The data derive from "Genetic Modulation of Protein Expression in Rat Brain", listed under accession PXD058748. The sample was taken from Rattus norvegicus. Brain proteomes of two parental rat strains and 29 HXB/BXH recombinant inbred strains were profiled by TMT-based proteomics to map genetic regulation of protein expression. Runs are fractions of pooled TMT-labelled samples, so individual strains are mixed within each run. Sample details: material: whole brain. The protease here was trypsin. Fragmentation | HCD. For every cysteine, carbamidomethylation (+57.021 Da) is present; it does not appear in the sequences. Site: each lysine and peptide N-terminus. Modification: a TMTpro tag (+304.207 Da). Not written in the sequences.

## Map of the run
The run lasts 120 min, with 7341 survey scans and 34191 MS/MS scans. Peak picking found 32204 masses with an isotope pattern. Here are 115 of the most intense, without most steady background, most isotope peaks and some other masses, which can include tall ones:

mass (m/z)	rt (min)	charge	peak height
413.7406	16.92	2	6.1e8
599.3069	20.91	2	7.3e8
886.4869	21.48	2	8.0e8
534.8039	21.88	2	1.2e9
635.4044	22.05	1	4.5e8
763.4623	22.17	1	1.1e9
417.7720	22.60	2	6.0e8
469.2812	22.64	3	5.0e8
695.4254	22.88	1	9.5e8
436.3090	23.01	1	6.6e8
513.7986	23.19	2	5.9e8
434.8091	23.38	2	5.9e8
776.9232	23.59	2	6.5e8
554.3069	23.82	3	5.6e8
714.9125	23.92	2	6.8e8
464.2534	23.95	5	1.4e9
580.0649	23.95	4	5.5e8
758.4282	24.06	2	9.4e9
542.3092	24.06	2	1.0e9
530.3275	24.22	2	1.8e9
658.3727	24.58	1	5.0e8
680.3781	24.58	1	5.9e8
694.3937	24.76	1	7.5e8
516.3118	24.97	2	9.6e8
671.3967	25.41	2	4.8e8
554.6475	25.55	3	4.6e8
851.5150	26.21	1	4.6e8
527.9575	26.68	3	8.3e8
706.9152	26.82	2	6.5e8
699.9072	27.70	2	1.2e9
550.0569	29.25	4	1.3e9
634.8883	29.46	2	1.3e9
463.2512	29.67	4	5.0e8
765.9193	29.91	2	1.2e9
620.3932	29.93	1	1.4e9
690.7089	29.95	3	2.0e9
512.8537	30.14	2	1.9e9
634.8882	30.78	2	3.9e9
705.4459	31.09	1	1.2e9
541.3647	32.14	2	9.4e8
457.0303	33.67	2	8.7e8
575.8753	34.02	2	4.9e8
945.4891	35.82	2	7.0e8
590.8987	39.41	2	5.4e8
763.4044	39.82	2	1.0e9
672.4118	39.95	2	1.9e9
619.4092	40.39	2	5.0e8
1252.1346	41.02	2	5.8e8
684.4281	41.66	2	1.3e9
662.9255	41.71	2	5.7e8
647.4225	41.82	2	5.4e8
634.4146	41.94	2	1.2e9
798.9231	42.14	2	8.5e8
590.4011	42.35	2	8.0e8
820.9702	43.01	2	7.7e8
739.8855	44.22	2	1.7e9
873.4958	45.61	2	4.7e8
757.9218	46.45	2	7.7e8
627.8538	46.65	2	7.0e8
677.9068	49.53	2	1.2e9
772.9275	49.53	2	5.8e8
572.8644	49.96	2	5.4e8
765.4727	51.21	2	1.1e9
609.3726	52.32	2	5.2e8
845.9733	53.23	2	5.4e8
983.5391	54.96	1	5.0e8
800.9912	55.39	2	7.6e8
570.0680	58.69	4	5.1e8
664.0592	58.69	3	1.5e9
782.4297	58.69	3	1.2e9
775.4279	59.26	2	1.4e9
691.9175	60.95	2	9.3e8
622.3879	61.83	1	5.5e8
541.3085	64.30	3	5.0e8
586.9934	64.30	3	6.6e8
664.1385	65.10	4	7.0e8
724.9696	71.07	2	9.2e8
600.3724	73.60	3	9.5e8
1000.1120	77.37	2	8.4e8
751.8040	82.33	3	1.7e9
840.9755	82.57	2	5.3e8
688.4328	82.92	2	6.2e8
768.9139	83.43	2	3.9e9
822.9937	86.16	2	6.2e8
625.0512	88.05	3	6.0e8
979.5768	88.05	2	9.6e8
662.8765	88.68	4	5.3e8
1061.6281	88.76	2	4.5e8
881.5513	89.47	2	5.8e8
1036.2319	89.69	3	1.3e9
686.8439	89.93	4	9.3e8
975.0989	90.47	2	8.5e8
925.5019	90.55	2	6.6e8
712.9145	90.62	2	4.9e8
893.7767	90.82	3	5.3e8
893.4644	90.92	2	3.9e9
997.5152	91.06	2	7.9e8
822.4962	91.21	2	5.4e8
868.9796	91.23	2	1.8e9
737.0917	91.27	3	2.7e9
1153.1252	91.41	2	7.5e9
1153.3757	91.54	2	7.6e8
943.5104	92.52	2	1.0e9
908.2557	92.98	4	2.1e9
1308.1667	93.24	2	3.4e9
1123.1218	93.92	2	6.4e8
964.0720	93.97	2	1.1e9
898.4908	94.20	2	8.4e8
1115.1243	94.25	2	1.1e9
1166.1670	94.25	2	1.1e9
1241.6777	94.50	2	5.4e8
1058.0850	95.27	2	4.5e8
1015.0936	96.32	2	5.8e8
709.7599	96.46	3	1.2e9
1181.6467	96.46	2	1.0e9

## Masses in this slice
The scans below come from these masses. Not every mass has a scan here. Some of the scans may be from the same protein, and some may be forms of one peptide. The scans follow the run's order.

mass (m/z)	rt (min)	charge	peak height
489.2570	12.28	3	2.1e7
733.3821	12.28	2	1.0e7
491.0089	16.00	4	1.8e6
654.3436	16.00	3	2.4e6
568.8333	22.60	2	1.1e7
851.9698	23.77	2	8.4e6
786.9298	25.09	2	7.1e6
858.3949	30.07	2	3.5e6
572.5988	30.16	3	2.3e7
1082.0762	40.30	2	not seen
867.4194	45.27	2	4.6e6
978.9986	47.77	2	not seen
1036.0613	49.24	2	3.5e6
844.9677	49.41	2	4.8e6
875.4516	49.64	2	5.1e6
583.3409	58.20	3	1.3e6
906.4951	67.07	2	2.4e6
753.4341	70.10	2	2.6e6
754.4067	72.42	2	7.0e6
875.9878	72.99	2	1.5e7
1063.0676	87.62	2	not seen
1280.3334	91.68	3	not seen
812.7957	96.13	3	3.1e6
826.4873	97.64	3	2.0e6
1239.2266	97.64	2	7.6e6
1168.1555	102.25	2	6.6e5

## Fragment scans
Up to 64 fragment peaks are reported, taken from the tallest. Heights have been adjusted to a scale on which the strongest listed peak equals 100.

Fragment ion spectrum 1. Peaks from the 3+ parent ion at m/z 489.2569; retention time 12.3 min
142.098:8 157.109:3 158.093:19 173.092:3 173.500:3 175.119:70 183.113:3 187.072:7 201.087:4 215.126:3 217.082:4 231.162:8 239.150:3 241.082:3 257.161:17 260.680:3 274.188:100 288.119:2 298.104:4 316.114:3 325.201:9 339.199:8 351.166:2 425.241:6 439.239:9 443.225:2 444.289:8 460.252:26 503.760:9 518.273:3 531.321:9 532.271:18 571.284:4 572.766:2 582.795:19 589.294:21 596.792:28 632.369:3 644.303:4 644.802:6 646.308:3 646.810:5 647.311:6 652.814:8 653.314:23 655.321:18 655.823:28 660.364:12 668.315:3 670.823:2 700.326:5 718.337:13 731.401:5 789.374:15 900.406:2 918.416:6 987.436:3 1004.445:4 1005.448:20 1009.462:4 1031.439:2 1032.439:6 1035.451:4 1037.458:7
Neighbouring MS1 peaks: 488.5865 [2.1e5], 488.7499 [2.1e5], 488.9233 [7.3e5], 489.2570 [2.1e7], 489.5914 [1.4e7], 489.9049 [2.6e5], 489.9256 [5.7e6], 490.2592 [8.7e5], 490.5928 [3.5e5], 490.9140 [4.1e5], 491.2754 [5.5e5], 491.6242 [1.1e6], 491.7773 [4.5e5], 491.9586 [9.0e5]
Explained peaks: y1-H2O 157.109, y1-NH3 158.093, internal-EA-CO 173.092, y1 175.119, internal-EG 187.072, internal-EA 201.087, internal-SE 217.082, b1²⁺ 231.162, y2-NH3 257.161, y2 274.188, internal-SEA 288.119, internal-EEG-H2O 298.104, internal-EEG 316.114, b3²⁺ 339.199, b5²⁺ 439.239, y4-NH3 443.225, y4 460.252, b6²⁺ 503.760, b2-NH3 531.321, b7²⁺ 532.271, y5-H2O 571.284, y5 589.294, b8²⁺ 596.792, b3-NH3 660.364, y6-H2O 700.326, y6 718.337, b4-NH3 731.401, y7 789.374, y8-H2O 900.406, y8 918.416, y9-H2O 987.436, y9 1005.448
Best candidate: RSEAEEGEVR
Confidence: very strong, 99%
From: Band 4.1-like protein 1 (Epb41l1, Q9WTP0)

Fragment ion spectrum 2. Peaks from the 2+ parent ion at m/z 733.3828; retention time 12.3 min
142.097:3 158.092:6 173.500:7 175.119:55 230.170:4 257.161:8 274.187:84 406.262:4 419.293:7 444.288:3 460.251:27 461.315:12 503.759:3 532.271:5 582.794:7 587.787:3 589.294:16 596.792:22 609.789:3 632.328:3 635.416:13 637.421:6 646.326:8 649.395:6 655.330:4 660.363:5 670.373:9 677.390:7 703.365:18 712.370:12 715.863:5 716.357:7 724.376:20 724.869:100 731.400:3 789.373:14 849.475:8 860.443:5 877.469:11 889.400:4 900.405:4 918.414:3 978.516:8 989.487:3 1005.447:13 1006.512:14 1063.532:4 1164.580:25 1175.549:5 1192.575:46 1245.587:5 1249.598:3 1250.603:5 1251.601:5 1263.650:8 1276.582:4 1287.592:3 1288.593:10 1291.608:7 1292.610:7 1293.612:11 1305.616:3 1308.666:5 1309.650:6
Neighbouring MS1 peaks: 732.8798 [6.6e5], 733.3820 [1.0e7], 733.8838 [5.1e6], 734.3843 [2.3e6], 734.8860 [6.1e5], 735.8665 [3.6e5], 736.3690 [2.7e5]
Same neutral mass as scan 1, in a different charge state and at about the same time. The peaks in common include scan 1's b8²⁺, y1, y2, y4, y5, y7, y8 and y9.
Explained peaks: y1-NH3 158.092, y1 175.119, y2-NH3 257.161, y2 274.187, y4 460.251, b1 461.315, b6²⁺ 503.759, b7²⁺ 532.271, b8-H2O²⁺ 587.787, y5 589.294, b8²⁺ 596.792, b9²⁺ 646.326, a3 649.395, b3-NH3 660.363, b3 677.390, prec-H2O²⁺ 724.376, prec-NH3²⁺ 724.869, b4-NH3 731.400, y7 789.373, a5 849.475, b5-NH3 860.443, b5 877.469, y8-H2O 900.405, y8 918.414, a6 978.516, b6-NH3 989.487, y9 1005.447, b6 1006.512, b7 1063.532, a8 1164.580, b8-NH3 1175.549, b8 1192.575
Best candidate: RSEAEEGEVR
Confidence: very strong, 99%
From: Band 4.1-like protein 1 (Epb41l1, Q9WTP0)

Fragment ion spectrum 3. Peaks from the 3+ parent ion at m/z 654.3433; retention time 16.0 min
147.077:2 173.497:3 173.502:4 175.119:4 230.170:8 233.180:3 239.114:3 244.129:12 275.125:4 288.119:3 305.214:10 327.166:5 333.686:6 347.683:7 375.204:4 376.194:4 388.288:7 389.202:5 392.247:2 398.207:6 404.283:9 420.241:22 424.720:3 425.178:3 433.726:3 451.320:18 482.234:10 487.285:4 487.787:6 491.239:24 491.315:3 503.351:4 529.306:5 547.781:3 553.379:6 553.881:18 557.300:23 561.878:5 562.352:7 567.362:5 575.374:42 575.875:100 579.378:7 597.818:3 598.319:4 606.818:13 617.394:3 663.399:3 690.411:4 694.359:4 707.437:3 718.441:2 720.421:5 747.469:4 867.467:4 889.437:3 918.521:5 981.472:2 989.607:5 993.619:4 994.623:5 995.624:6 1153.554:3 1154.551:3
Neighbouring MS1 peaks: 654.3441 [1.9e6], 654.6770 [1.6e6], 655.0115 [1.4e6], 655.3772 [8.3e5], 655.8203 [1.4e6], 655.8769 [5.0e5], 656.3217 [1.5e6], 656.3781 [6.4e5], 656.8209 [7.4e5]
Explained peaks: internal-TAD 288.119, cleaved tag 305.214, b3²⁺ 347.683, b4-H2O²⁺ 389.202, a1 392.247, b4²⁺ 398.207, b1 420.241, b5-H2O²⁺ 424.720, internal-HTAD 425.178, b5²⁺ 433.726, y1 451.320, b6-H2O²⁺ 482.234, b6²⁺ 491.239, a2 529.306, b7²⁺ 547.781, b2 557.300, y2-NH3 562.352, y2 579.378, y3-NH3 690.411, b3 694.359, y3 707.437, y4 867.467, b6 981.472
Best candidate: DHHTADLCQQK
Confidence: very strong, 99%
From: Protein-glutamine gamma-glutamyltransferase 2 (Tgm2, Q9WVJ6)

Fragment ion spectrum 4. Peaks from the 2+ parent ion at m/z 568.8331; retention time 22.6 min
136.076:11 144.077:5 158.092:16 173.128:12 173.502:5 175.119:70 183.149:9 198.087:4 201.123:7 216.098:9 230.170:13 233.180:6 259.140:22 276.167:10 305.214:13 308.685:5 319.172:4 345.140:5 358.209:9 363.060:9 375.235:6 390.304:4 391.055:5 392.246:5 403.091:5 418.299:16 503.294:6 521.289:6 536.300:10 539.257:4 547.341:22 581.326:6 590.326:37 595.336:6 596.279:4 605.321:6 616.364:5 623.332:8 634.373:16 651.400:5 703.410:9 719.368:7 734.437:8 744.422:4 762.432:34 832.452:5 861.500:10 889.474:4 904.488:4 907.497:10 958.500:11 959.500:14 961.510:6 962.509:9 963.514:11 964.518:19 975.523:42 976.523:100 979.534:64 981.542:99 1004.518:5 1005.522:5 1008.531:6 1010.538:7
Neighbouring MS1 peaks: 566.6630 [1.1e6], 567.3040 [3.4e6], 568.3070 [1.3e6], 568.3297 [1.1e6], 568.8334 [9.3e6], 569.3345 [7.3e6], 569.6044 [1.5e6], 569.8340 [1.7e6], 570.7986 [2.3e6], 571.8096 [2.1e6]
Explained peaks: y1-NH3 158.092, y1 175.119, y2-NH3 259.140, y2 276.167, cleaved tag 305.214, internal-ESQ 345.140, y3-NH3 358.209, y3 375.235, a1 390.304, b1 418.299, y4 503.294, b2 547.341, y5 590.326, b3-H2O 616.364, b3 634.373, y6 719.368, a4 734.437, b4-H2O 744.422, b4 762.432, b5 861.500
Best candidate: LESQVTR
Confidence: very strong, 99%
From: LRR binding FLII interacting protein 1 (Lrrfip1, A0A8I6A6Y5)

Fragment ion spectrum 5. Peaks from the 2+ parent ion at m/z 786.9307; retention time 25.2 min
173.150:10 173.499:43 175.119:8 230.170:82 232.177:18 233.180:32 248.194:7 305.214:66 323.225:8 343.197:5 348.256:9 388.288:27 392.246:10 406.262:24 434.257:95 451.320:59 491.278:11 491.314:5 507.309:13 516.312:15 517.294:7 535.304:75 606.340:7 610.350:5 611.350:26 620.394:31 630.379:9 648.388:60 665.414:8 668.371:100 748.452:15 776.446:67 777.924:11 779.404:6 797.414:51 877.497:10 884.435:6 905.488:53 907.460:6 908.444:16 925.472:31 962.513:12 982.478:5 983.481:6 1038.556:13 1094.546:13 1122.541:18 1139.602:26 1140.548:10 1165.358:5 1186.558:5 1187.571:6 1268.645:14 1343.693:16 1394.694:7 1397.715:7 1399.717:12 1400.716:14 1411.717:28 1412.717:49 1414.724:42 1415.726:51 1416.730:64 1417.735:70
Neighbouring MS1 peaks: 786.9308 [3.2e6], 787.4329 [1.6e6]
Explained peaks: cleaved tag 305.214, internal-TLQ 343.197, a1 406.262, b1 434.257, y1 451.320, a2 507.309, b2-H2O 517.294, b2 535.304, y2 611.350, a3 620.394, b3-H2O 630.379, b3 648.388, y3 668.371, a4 748.452, b4 776.446, prec-H2O²⁺ 777.924, y4-H2O 779.404, y4 797.414, a5 877.497, b5 905.488, y5-H2O 907.460, y5-NH3 908.444, y5 925.472, b6 962.513, y6 1038.556, a7 1094.546, b7 1122.541, y7 1139.602
Best candidate: ETLQEGCK
Confidence: very strong, 99%
From: Tetratricopeptide repeat domain 33 (Ttc33, A0ABK0LRU6)

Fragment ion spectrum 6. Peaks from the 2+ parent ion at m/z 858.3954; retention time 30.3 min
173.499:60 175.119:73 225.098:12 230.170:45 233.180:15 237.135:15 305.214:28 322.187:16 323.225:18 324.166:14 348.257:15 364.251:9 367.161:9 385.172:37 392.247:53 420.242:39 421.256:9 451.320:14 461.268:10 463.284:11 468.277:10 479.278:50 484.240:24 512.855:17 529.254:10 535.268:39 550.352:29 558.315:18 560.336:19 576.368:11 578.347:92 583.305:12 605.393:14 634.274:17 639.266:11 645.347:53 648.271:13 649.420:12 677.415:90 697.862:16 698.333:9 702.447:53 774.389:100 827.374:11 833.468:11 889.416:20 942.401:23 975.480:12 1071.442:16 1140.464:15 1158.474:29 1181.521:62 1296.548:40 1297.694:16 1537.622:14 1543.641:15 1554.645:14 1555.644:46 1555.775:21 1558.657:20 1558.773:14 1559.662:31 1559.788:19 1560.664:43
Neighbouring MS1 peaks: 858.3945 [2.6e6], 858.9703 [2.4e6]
Explained peaks: y1 175.119, cleaved tag 305.214, y2 322.187, internal-SHV 324.166, a1 392.247, b1 420.242, y3 421.256, b2 535.268, y4 558.315, b8-H2O²⁺ 639.266, y5 645.347, b8²⁺ 648.271, b3 698.333, y6 774.389, b4 827.374, y7 889.416, b5 942.401, b6 1071.442, b7-H2O 1140.464, b7 1158.474, y9 1181.521, y10 1296.548
Best candidate: DDYEDESHVFR
Confidence: very strong, 99%
From: Intracellular hyaluronan-binding protein 4 (Habp4, A1L1K8)

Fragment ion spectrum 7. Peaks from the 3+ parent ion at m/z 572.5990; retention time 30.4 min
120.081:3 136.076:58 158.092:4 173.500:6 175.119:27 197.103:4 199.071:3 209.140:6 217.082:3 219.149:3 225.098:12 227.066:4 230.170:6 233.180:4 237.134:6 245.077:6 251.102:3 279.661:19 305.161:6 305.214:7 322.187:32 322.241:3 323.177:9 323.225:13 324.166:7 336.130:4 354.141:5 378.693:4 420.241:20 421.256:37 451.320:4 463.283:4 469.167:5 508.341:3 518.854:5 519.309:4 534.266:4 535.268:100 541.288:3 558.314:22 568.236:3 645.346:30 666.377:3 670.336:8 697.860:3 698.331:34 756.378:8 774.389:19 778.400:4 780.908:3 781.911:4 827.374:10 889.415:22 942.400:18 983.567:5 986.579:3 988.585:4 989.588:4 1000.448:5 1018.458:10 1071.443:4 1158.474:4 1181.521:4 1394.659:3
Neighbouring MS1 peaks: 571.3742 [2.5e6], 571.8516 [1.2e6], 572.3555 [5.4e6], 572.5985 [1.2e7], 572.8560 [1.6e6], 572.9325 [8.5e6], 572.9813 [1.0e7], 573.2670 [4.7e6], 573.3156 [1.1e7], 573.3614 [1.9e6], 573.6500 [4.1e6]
Same neutral mass as scan 6, at another charge and at about the same time. The peaks in common include that scan's y1, y2, y3, y4, y5, y6, y7 and y9.
Explained peaks: imm(F) 120.081, imm(Y) 136.076, y1-NH3 158.092, y1 175.119, internal-SH-CO 197.103, internal-ES-H2O 199.071, internal-HV-CO 209.140, internal-ES 217.082, internal-SH 225.098, internal-ED-H2O 227.066, internal-HV 237.134, internal-ED 245.077, y4²⁺ 279.661, y2-NH3 305.161, cleaved tag 305.214, y2 322.187, y5²⁺ 323.177, internal-SHV 324.166, internal-ESH-H2O 336.130, internal-ESH 354.141, y6-H2O²⁺ 378.693, b1 420.241, y3 421.256, internal-DESH 469.167, b2 535.268, y4-NH3 541.288, y4 558.314, y5 645.346, a3 670.336, b3 698.331, y6-H2O 756.378, y6 774.389, b4 827.374, y7 889.415, b5 942.400, y8-H2O 1000.448, y8 1018.458, b6 1071.443, b7 1158.474, y9 1181.521
Best candidate: DDYEDESHVFR
Confidence: very strong, 99%
From: Intracellular hyaluronan-binding protein 4 (Habp4, A1L1K8)

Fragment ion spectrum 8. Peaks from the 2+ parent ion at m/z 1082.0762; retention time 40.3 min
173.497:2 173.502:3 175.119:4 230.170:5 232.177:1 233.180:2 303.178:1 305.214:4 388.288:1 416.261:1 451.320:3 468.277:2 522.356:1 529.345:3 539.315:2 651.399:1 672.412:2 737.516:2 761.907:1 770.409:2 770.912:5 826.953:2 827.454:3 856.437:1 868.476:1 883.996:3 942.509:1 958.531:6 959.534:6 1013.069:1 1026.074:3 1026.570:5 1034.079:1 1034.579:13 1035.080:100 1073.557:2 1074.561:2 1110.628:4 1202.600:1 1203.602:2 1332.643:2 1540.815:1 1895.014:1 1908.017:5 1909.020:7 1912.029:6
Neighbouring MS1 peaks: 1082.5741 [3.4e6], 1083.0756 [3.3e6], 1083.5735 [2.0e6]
Explained peaks: cleaved tag 305.214, y1 451.320, b1 468.277, y2 522.356, b2 539.315, y3 651.399, b5 856.437, prec-NH3²⁺ 1073.557
Best candidate: YASETLQAQSEEAK
Confidence: strong, 90%
From: Pre-mRNA-splicing factor ISY1 homolog (Isy1, Q6AYB3)

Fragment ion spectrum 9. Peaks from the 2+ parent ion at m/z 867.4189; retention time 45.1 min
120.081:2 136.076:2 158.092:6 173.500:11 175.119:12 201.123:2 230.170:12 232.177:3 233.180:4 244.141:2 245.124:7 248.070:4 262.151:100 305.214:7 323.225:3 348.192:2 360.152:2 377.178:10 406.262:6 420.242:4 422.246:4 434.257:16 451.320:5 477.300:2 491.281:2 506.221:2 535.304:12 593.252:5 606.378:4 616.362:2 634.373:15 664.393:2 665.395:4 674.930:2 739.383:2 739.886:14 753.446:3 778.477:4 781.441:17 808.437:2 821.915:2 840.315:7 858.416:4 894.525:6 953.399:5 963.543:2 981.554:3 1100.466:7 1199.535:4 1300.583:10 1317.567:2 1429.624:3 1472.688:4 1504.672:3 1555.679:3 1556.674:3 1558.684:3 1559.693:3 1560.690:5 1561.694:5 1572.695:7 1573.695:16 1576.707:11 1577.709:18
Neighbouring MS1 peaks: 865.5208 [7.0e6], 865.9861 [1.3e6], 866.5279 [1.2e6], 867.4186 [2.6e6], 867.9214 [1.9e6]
Explained peaks: imm(F) 120.081, y1-NH3 158.092, y1 175.119, internal-TV 201.123, y2-H2O 244.141, y2-NH3 245.124, internal-SC 248.070, y2 262.151, cleaved tag 305.214, internal-TVF 348.192, y3-NH3 360.152, y3 377.178, a1 406.262, b1 434.257, y4 506.221, b2 535.304, y5 593.252, a3 606.378, b3-H2O 616.362, b3 634.373, a4 753.446, b4 781.441, y7 840.315, prec-H2O²⁺ 858.416, b5 894.525, y8 953.399, b6-H2O 963.543, b6 981.554, y9 1100.466, y10 1199.535, y11 1300.583, b10 1472.688
Best candidate: ETVFLSCSEDSR
Confidence: very strong, 99%
From: Methylosome protein WDR77 (Wdr77, Q4QR85)

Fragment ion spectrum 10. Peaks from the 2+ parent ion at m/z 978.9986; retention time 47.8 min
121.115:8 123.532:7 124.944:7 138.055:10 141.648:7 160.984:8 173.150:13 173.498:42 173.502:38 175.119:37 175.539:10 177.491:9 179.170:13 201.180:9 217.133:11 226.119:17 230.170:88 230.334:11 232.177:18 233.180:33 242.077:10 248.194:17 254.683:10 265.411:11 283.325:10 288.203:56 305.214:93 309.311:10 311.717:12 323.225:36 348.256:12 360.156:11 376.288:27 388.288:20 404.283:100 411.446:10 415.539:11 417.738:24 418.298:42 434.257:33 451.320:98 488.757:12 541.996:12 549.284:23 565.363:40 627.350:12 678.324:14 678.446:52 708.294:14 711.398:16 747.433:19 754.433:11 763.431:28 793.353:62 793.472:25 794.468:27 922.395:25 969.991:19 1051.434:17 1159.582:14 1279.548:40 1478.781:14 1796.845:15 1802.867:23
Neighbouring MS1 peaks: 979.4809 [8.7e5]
Explained peaks: cleaved tag 305.214, b1 434.257, y1 451.320, b2 549.284, y2 565.363, b3 678.324, y3 678.446, b4 793.353, y4 793.472, b5 922.395, prec-H2O²⁺ 969.991, b6 1051.434, b8 1279.548
Best candidate: EDEDEELDLNK
Confidence: very strong, 99%
From: Wings apart-like protein homolog (Wapl, D4ADT3)

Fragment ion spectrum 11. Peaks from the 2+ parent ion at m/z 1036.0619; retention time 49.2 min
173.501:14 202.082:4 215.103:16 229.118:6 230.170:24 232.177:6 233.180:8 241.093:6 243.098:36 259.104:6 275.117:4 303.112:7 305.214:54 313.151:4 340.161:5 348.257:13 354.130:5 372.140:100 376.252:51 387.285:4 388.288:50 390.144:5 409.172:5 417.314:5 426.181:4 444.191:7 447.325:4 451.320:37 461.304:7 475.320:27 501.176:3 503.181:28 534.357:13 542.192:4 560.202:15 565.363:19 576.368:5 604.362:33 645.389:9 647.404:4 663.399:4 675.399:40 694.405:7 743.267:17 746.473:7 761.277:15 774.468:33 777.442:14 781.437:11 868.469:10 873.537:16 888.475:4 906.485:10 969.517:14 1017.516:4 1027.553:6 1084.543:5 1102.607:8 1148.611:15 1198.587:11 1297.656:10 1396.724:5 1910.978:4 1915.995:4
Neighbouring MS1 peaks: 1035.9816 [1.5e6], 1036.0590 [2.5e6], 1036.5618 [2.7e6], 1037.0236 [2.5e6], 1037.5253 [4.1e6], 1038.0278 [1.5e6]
Explained peaks: cleaved tag 305.214, a1 348.257, b1 376.252, a2 447.325, y1 451.320, b2 475.320, y2 565.363, a3 576.368, b3 604.362, a4 647.404, b4 675.399, y3 694.405, a5 746.473, b5 774.468, y4 781.437, y5 868.469, b6 873.537, y6 969.517, prec-NH3²⁺ 1027.553, y7 1084.543, b8 1102.607, y8 1198.587, y9 1297.656, y10 1396.724
Best candidate: AVEAVVNDTSSENK
Confidence: very strong, 99%
From: HEAT repeat containing 5B (Heatr5b, A0ABK0LGW6)

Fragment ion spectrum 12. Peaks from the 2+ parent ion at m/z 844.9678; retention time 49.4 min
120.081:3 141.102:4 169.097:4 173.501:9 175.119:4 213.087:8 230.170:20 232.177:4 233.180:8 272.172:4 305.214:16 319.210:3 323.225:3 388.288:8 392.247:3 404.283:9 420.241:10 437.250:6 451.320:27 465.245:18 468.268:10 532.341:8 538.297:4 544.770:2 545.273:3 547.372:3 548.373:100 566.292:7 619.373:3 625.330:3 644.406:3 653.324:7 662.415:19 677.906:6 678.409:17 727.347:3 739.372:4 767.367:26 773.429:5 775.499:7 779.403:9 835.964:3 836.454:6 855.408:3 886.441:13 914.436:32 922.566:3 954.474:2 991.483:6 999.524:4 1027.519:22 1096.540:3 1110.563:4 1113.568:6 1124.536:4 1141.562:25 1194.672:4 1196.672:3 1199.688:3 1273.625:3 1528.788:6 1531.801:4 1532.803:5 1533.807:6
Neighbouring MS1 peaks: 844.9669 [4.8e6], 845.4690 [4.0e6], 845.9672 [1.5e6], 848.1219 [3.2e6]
Explained peaks: imm(F) 120.081, cleaved tag 305.214, a1 437.250, y1 451.320, b1 465.245, a2 538.297, y2 548.373, b2 566.292, a3 625.330, y3-H2O 644.406, b3 653.324, y3 662.415, a4 739.372, b4 767.367, y4 775.499, prec-H2O²⁺ 835.964, prec-NH3²⁺ 836.454, a5 886.441, b5 914.436, y5 922.566, a6 999.524, b6 1027.519, a7 1113.568, b7-NH3 1124.536, b7 1141.562
Best candidate: CTSNFLNPK
Confidence: very strong, 99%
From: Sortilin (Sort1, O54861)
Further peaks fit a co-eluting peptide: VQSCPDPAVYGVVQSGDHVGR (3+, m/z 844.43): y1 175.119, y4 468.268, b2 532.341, b3 619.373, y7 727.347, b4 779.403, y8 855.408, y9 954.474, b6 991.483, y11 1110.563, y12 1273.625

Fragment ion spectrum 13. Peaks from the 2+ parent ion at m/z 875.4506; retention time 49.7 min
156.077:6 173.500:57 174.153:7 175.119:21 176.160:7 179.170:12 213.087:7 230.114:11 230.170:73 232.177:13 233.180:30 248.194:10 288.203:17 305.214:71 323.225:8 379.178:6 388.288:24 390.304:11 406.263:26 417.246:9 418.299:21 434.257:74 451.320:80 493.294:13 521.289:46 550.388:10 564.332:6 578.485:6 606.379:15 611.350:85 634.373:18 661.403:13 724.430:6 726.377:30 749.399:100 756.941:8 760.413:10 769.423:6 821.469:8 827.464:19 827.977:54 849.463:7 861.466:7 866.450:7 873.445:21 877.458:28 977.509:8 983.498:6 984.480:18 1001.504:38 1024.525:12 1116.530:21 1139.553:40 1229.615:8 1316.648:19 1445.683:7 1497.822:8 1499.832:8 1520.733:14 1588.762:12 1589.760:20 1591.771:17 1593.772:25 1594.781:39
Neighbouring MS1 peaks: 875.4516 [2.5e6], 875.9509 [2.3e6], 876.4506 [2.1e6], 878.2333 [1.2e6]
Explained peaks: cleaved tag 305.214, a1 406.263, b1 434.257, y1 451.320, a2 493.294, b2 521.289, a3 606.379, y2 611.350, b3 634.373, y3 726.377, b4 749.399, a5 849.463, prec-H2O²⁺ 866.450, y4 873.445, b5 877.458, y5-H2O 983.498, y5-NH3 984.480, y5 1001.504, b6 1024.525, y6 1116.530, b7 1139.553, y7 1229.615, y8 1316.648
Best candidate: ESLDQFDCK
Confidence: very strong, 99%
From: Exportin-5 (Xpo5, A0A8I6AKL8)

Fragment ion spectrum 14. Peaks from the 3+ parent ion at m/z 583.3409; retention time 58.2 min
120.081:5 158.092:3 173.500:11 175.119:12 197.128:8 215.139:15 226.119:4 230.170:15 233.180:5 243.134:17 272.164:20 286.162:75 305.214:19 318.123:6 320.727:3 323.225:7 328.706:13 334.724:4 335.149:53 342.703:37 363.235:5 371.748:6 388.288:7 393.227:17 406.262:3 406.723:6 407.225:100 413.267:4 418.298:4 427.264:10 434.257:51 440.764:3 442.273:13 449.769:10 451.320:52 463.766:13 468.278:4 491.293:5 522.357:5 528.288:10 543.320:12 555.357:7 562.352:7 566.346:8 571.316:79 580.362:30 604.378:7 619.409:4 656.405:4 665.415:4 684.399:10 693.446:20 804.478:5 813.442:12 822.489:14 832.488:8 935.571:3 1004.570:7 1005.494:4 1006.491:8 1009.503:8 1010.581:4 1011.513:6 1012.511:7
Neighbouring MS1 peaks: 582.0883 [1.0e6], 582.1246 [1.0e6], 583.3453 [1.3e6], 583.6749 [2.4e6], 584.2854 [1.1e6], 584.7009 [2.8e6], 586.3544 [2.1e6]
Explained peaks: internal-LE-CO 215.139, internal-LE 243.134, b2²⁺ 286.162, cleaved tag 305.214, b3²⁺ 342.703, a1 406.262, b4²⁺ 407.225, b1 434.257, y1 451.320, b5²⁺ 463.766, b6²⁺ 528.288, a2 543.320, y2-H2O 562.352, b2 571.316, y2 580.362, a3 656.405, b3 684.399, y3 693.446, y4-H2O 804.478, b4 813.442, y4 822.489, y5 935.571
Best candidate: EHLEIELEK
Confidence: very strong, 99%
From: Kinectin 1 (Ktn1, A0A8I6A4W2)

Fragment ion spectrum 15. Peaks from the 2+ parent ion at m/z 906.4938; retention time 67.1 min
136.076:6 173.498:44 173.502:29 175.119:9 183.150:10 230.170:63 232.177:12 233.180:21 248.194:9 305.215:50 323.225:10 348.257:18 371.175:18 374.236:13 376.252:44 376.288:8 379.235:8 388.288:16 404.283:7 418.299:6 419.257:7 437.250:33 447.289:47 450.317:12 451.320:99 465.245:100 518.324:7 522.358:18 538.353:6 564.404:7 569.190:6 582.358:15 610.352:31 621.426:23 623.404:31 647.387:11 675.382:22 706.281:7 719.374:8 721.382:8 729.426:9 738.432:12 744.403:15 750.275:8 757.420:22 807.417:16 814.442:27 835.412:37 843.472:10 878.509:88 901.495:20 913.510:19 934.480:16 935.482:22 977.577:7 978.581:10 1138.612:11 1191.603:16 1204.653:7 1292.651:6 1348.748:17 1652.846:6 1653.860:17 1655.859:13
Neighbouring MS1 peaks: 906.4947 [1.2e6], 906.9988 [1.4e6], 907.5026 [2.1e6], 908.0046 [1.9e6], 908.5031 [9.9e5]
Explained peaks: cleaved tag 305.215, internal-PIC 371.175, a1 437.250, y1 451.320, b1 465.245, y2 564.404, y3 621.426, a3 647.387, b3 675.382, a4 807.417, b4 835.412, y5 878.509, b5 934.480, y6 977.577
Best candidate: CPICVPCGLK
Confidence: very strong, 99%
From: Exportin-5 (Xpo5, A0A8I6AKL8)

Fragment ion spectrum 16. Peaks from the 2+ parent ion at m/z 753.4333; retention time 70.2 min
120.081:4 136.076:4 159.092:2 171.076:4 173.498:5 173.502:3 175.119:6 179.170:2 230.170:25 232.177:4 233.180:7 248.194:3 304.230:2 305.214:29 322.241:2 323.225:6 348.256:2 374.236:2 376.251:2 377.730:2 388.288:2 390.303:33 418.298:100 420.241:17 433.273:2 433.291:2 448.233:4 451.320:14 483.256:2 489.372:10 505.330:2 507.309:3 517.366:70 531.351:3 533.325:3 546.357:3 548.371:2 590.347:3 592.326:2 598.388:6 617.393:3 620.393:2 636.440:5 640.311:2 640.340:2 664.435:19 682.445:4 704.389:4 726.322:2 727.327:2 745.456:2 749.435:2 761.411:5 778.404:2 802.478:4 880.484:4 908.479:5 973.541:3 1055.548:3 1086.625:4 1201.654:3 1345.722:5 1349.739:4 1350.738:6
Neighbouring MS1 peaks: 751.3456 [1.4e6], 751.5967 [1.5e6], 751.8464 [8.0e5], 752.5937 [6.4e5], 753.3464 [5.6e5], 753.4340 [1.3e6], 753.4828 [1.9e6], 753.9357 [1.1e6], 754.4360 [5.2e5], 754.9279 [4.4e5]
Explained peaks: imm(F) 120.081, cleaved tag 305.214, b1 420.241, y1 451.320, a2 505.330, b2 533.325, b3 590.347, y2 598.388, b4 704.389, y3 745.456, b5 761.411, y4 802.478, a6 880.484, b6 908.479, y6 973.541, b7 1055.548, y7 1086.625
Best candidate: DLGNGFFK
Confidence: very strong, 99%
From: RNA polymerase II-associated protein 3 (Rpap3, Q68FQ7)

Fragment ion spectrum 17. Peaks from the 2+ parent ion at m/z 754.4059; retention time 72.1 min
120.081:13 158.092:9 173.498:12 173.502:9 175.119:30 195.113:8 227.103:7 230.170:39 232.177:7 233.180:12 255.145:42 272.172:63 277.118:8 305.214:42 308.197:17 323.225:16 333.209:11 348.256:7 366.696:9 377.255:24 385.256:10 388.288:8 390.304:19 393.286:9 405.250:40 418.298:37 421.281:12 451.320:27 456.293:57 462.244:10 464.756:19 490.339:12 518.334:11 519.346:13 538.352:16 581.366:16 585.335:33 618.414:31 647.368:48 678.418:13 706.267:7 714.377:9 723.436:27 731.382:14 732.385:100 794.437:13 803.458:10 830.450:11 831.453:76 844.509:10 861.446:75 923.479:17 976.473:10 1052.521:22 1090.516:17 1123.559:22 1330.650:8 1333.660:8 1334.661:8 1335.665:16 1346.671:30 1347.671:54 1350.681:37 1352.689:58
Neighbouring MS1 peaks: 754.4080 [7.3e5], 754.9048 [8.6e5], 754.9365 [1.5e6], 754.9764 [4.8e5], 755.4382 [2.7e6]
Explained peaks: imm(F) 120.081, y1-NH3 158.092, y1 175.119, y2-NH3 255.145, y2 272.172, cleaved tag 305.214, y3 385.256, a1 390.304, b1 418.298, y4 456.293, y5 585.335, b3 647.368, y6 714.377, b4 794.437, y7 861.446, b5 923.479, y8 976.473, b6 1052.521, y9 1090.516, b7 1123.559
Best candidate: INDFEEAIPR
Confidence: very strong, 99%
From: Protein wntless homolog (Wls, Q6P689)

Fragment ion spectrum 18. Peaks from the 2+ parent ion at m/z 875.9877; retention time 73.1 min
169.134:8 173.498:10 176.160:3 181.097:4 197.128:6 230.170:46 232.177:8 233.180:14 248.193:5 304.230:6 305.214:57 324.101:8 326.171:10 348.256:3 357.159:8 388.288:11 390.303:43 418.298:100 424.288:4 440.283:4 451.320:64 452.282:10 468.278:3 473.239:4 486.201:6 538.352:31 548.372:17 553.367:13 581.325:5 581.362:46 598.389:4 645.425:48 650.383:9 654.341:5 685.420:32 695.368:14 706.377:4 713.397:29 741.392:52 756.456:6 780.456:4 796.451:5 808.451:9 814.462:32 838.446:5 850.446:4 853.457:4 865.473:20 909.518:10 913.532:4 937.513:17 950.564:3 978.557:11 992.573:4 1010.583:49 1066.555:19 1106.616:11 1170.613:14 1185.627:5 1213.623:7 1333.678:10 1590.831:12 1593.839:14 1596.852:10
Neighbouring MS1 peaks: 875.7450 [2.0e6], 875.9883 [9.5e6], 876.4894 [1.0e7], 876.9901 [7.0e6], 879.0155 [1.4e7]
Explained peaks: internal-PV-CO 169.134, internal-PV 197.128, cleaved tag 305.214, internal-YC 324.101, internal-PVE 326.171, internal-CPV 357.159, a1 390.303, b1 418.298, y1 451.320, internal-PVEF 473.239, internal-CPVE 486.201, y2 538.352, a2 553.367, b2 581.362, y3 685.420, a3 713.397, b3 741.392, y4-H2O 796.451, y4 814.462, b4 838.446, a5 909.518, y5 913.532, b5 937.513, y6-H2O 992.573, y6 1010.583, b6 1066.555, y7 1170.613, a7 1185.627, b7 1213.623, y8 1333.678
Best candidate: LYCPVEFSK
Confidence: very strong, 99%
From: Spermine synthase (Sms, Q3MIE9)

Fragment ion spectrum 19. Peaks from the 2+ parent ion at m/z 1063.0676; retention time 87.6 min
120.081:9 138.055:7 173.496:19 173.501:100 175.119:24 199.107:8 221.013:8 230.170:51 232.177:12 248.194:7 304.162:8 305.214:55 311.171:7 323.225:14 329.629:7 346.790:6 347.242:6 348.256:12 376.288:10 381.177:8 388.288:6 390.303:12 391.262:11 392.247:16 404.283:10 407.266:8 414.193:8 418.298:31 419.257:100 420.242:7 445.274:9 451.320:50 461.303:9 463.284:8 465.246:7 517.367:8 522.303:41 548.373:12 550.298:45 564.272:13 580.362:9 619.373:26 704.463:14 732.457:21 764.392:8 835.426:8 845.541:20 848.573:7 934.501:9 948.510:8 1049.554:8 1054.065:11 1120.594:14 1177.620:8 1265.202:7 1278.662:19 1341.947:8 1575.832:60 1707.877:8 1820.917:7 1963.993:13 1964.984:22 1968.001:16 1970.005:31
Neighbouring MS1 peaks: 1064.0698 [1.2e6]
Explained peaks: y1 175.119, cleaved tag 305.214, a1 391.262, b1 419.257, a2 522.303, b2 550.298, y6 564.272, y8 764.392, y9 835.426, b6 934.501, y10 948.510, y11 1049.554, prec-H2O²⁺ 1054.065, y12 1120.594, b9 1177.620, y14 1278.662, y17 1575.832
Best candidate: NMPSLSAATLASLGGTSSR
Confidence: very strong, 99%
From: LRR binding FLII interacting protein 1 (Lrrfip1, A0A8I6A6Y5)

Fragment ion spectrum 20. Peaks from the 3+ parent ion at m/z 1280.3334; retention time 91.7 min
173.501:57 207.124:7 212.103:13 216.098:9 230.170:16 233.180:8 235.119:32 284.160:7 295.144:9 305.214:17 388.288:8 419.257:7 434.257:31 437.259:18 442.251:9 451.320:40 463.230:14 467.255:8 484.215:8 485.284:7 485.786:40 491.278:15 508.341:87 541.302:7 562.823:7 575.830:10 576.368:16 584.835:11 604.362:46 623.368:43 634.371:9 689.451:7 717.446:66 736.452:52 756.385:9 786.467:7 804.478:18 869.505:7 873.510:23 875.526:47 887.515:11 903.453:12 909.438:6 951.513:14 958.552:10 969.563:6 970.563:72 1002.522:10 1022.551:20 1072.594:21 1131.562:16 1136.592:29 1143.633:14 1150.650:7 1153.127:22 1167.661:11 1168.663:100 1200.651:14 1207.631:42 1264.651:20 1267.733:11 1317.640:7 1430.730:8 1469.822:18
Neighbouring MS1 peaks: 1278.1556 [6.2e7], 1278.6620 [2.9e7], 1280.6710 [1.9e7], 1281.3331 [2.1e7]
Explained peaks: internal-PH-CO 207.124, internal-PN 212.103, internal-NT 216.098, internal-PH 235.119, internal-FF 295.144, cleaved tag 305.214, b1 434.257, y5²⁺ 437.259, y1 451.320, internal-PHLD 463.230, internal-PNTNG 484.215, y6²⁺ 485.786, b2 491.278, y2 508.341, y8-H2O²⁺ 575.830, a3 576.368, y8²⁺ 584.835, b3 604.362, y3 623.368, y9²⁺ 634.371, a4 689.451, b4 717.446, y4 736.452, b5-H2O 786.467, b5 804.478, y5 873.510, b6-CH4SO 887.515, b6 951.513, b7-CH4SO 958.552, y6 970.563, b7 1022.551, b8-CH4SO 1072.594, b8 1136.592, b9-CH4SO 1143.633, y8-H2O 1150.650, y8 1168.663, b10-CH4SO 1200.651, b9 1207.631, b10 1264.651, y9 1267.733, y11 1469.822
Best candidate: EGLLSM(ox)ANAGPNTNGSQFFITTVPTPHLDGK
Confidence: very strong, 99%
From: Peptidyl-prolyl cis-trans isomerase D (Ppid, Q6DGG0)

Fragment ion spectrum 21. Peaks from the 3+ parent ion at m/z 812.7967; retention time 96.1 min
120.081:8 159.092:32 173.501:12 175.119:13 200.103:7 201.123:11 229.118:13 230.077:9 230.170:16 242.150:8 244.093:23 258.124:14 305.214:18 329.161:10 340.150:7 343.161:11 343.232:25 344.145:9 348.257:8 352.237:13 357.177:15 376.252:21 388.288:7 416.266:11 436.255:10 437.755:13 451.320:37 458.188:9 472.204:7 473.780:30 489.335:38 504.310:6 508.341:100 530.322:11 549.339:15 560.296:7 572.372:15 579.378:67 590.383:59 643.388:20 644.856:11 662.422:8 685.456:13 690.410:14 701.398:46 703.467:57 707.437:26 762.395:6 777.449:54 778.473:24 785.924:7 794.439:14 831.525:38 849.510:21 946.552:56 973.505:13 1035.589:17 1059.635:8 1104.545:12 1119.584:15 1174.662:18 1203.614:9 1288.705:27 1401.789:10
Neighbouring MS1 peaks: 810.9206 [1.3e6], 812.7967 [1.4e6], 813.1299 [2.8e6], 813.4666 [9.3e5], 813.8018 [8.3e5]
Explained peaks: imm(W) 159.092, internal-AQ 200.103, internal-DL-CO 201.123, internal-DL 229.118, internal-DN 230.077, internal-LQ 242.150, internal-QD 244.093, internal-WA 258.124, cleaved tag 305.214, internal-WAA 329.161, internal-LDN 343.161, internal-DLD 344.145, a1 348.257, internal-LQD 357.177, b1 376.252, y1 451.320, internal-DLDN 458.188, internal-QDLD 472.204, b2 489.335, y2 508.341, b3-H2O 572.372, y3 579.378, b3 590.383, b4-H2O 685.456, y4-NH3 690.410, b4 703.467, y4 707.437, y5 778.473, b5 831.525, y6 849.510, b6 946.552, y7 1035.589, b7 1059.635, b8 1174.662, b9 1288.705, b10 1401.789
Best candidate: ALTLQDLDNIWAAQAGK
Confidence: very strong, 99%
From: ubiquitinyl hydrolase 1 (Usp9x, A0A0G2K2C7)

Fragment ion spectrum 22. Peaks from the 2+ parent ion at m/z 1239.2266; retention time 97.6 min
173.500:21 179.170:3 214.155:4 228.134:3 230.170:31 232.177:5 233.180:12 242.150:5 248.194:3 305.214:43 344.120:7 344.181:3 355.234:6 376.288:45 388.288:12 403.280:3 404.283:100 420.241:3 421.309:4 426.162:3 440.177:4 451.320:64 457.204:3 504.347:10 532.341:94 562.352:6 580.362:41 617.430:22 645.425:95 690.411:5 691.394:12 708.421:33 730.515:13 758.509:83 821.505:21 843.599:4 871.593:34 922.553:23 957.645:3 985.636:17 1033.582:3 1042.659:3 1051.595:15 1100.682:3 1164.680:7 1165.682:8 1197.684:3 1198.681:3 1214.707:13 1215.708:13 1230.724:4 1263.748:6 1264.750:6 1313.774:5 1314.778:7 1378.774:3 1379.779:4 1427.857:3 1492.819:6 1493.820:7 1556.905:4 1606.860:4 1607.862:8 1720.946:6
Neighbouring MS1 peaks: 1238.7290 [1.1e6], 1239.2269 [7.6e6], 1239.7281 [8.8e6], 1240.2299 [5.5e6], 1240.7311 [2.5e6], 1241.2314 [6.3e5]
Explained peaks: internal-QL-CO 214.155, internal-LN 228.134, internal-QL 242.150, cleaved tag 305.214, internal-NGGD 344.120, internal-LET 344.181, internal-QLL 355.234, a1 376.288, b1 404.283, y1 451.320, a2 504.347, b2 532.341, y2-H2O 562.352, y2 580.362, a3 617.430, b3 645.425, y3-H2O 690.411, y3-NH3 691.394, y3 708.421, a4 730.515, b4 758.509, y4 821.505, a5 843.599, b5 871.593, y5 922.553, a6 957.645, b6 985.636, y6-H2O 1033.582, b7 1042.659, y6 1051.595, y7 1164.680, y7+i 1165.682, b9-NH3 1197.684, b9-NH3+i 1198.681, b9 1214.707, b9+i 1215.708, prec-NH3²⁺ 1230.724, y8 1263.748, y8+i 1264.750, b10 1313.774, b10+i 1314.778, y9 1378.774, y9+i 1379.779, y11 1492.819, y11+i 1493.820, y12 1606.860
Best candidate: VQLLLNGGDVLETLQEK
Confidence: very strong, 99%
From: Glutamate--cysteine ligase catalytic subunit (Gclc, P19468)

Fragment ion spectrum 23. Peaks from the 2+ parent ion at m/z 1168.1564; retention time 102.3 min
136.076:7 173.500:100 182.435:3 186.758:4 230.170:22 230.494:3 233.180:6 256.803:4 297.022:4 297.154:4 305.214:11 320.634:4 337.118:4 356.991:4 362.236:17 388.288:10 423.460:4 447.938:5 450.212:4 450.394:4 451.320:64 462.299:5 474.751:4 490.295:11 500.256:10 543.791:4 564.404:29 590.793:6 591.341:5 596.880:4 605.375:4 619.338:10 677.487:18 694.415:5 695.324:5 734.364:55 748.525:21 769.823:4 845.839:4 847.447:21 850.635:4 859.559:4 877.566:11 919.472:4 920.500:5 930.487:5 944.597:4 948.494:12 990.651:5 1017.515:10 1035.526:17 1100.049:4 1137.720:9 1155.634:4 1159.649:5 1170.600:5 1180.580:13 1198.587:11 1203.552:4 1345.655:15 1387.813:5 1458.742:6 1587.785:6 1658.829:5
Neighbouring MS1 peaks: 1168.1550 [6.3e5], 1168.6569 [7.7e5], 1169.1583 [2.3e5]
Explained peaks: imm(Y) 136.076, cleaved tag 305.214, b1 362.236, y1 451.320, a2 462.299, b2 490.295, y2 564.404, a3 591.341, b3 619.338, y3 677.487, y9²⁺ 694.415, b4 734.364, y4 748.525, b5 847.447, y5-H2O 859.559, y5 877.566, a6 920.500, b6-H2O 930.487, b6 948.494, y6 990.651, b7-H2O 1017.515, b7 1035.526, y7 1137.720, prec-NH3²⁺ 1159.649, a8 1170.600, b8-H2O 1180.580, b8 1198.587, b9 1345.655, y9 1387.813, b10 1458.742, b11 1587.785, b12 1658.829
Best candidate: GQEDLTSYFLEALLK
Confidence: very strong, 99%
From: Ral GTPase activating protein catalytic subunit alpha 1 (Ralgapa1, A0A8I6GE30)

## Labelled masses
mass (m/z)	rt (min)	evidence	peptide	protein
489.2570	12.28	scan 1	RSEAEEGEVR	Epb41l1
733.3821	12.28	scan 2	RSEAEEGEVR	Epb41l1
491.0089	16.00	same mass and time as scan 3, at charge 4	DHHTADLCQQK	Tgm2
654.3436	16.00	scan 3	DHHTADLCQQK	Tgm2
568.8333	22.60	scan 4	LESQVTR	Lrrfip1
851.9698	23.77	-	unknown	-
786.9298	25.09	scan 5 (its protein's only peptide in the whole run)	ETLQEGCK	Ttc33 (rests on one peptide)
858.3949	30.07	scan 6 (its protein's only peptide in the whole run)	DDYEDESHVFR	Habp4 (rests on one peptide)
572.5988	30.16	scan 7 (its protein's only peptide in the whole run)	DDYEDESHVFR	Habp4 (rests on one peptide)
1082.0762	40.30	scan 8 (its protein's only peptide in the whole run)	YASETLQAQSEEAK	Isy1 (rests on one peptide)
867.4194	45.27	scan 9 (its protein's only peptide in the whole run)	ETVFLSCSEDSR	Wdr77 (rests on one peptide)
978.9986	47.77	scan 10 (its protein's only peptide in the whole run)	EDEDEELDLNK	Wapl (rests on one peptide)
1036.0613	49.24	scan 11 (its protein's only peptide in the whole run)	AVEAVVNDTSSENK	Heatr5b (rests on one peptide)
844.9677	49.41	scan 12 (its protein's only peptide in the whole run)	CTSNFLNPK	Sort1 (rests on one peptide)
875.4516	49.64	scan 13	ESLDQFDCK	Xpo5
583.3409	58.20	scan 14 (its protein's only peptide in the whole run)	EHLEIELEK	Ktn1 (rests on one peptide)
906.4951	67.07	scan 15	CPICVPCGLK	Xpo5
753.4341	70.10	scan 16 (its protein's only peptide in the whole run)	DLGNGFFK	Rpap3 (rests on one peptide)
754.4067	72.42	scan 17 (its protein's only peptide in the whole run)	INDFEEAIPR	Wls (rests on one peptide)
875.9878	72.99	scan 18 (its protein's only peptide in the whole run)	LYCPVEFSK	Sms (rests on one peptide)
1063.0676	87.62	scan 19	NMPSLSAATLASLGGTSSR	Lrrfip1
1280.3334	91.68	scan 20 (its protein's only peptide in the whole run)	EGLLSM(ox)ANAGPNTNGSQFFITTVPTPHLDGK	Ppid (rests on one peptide)
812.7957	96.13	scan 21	ALTLQDLDNIWAAQAGK	Usp9x
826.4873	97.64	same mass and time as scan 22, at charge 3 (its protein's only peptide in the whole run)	VQLLLNGGDVLETLQEK	Gclc (rests on one peptide)
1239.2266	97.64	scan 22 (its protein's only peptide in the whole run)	VQLLLNGGDVLETLQEK	Gclc (rests on one peptide)
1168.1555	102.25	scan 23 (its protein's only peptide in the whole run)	GQEDLTSYFLEALLK	Ralgapa1 (rests on one peptide)

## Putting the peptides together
- Scans 4 and 19: 2 peptides of LRR binding FLII interacting protein 1 (Lrrfip1, A0A8I6A6Y5). These scans cover residues 265-283 and 611-617 of its 678 residues.
- Scans 13 and 15: 2 peptides of Exportin-5 (Xpo5, A0A8I6AKL8). These scans cover residues 44-53 and 1141-1149 of its 1221 residues.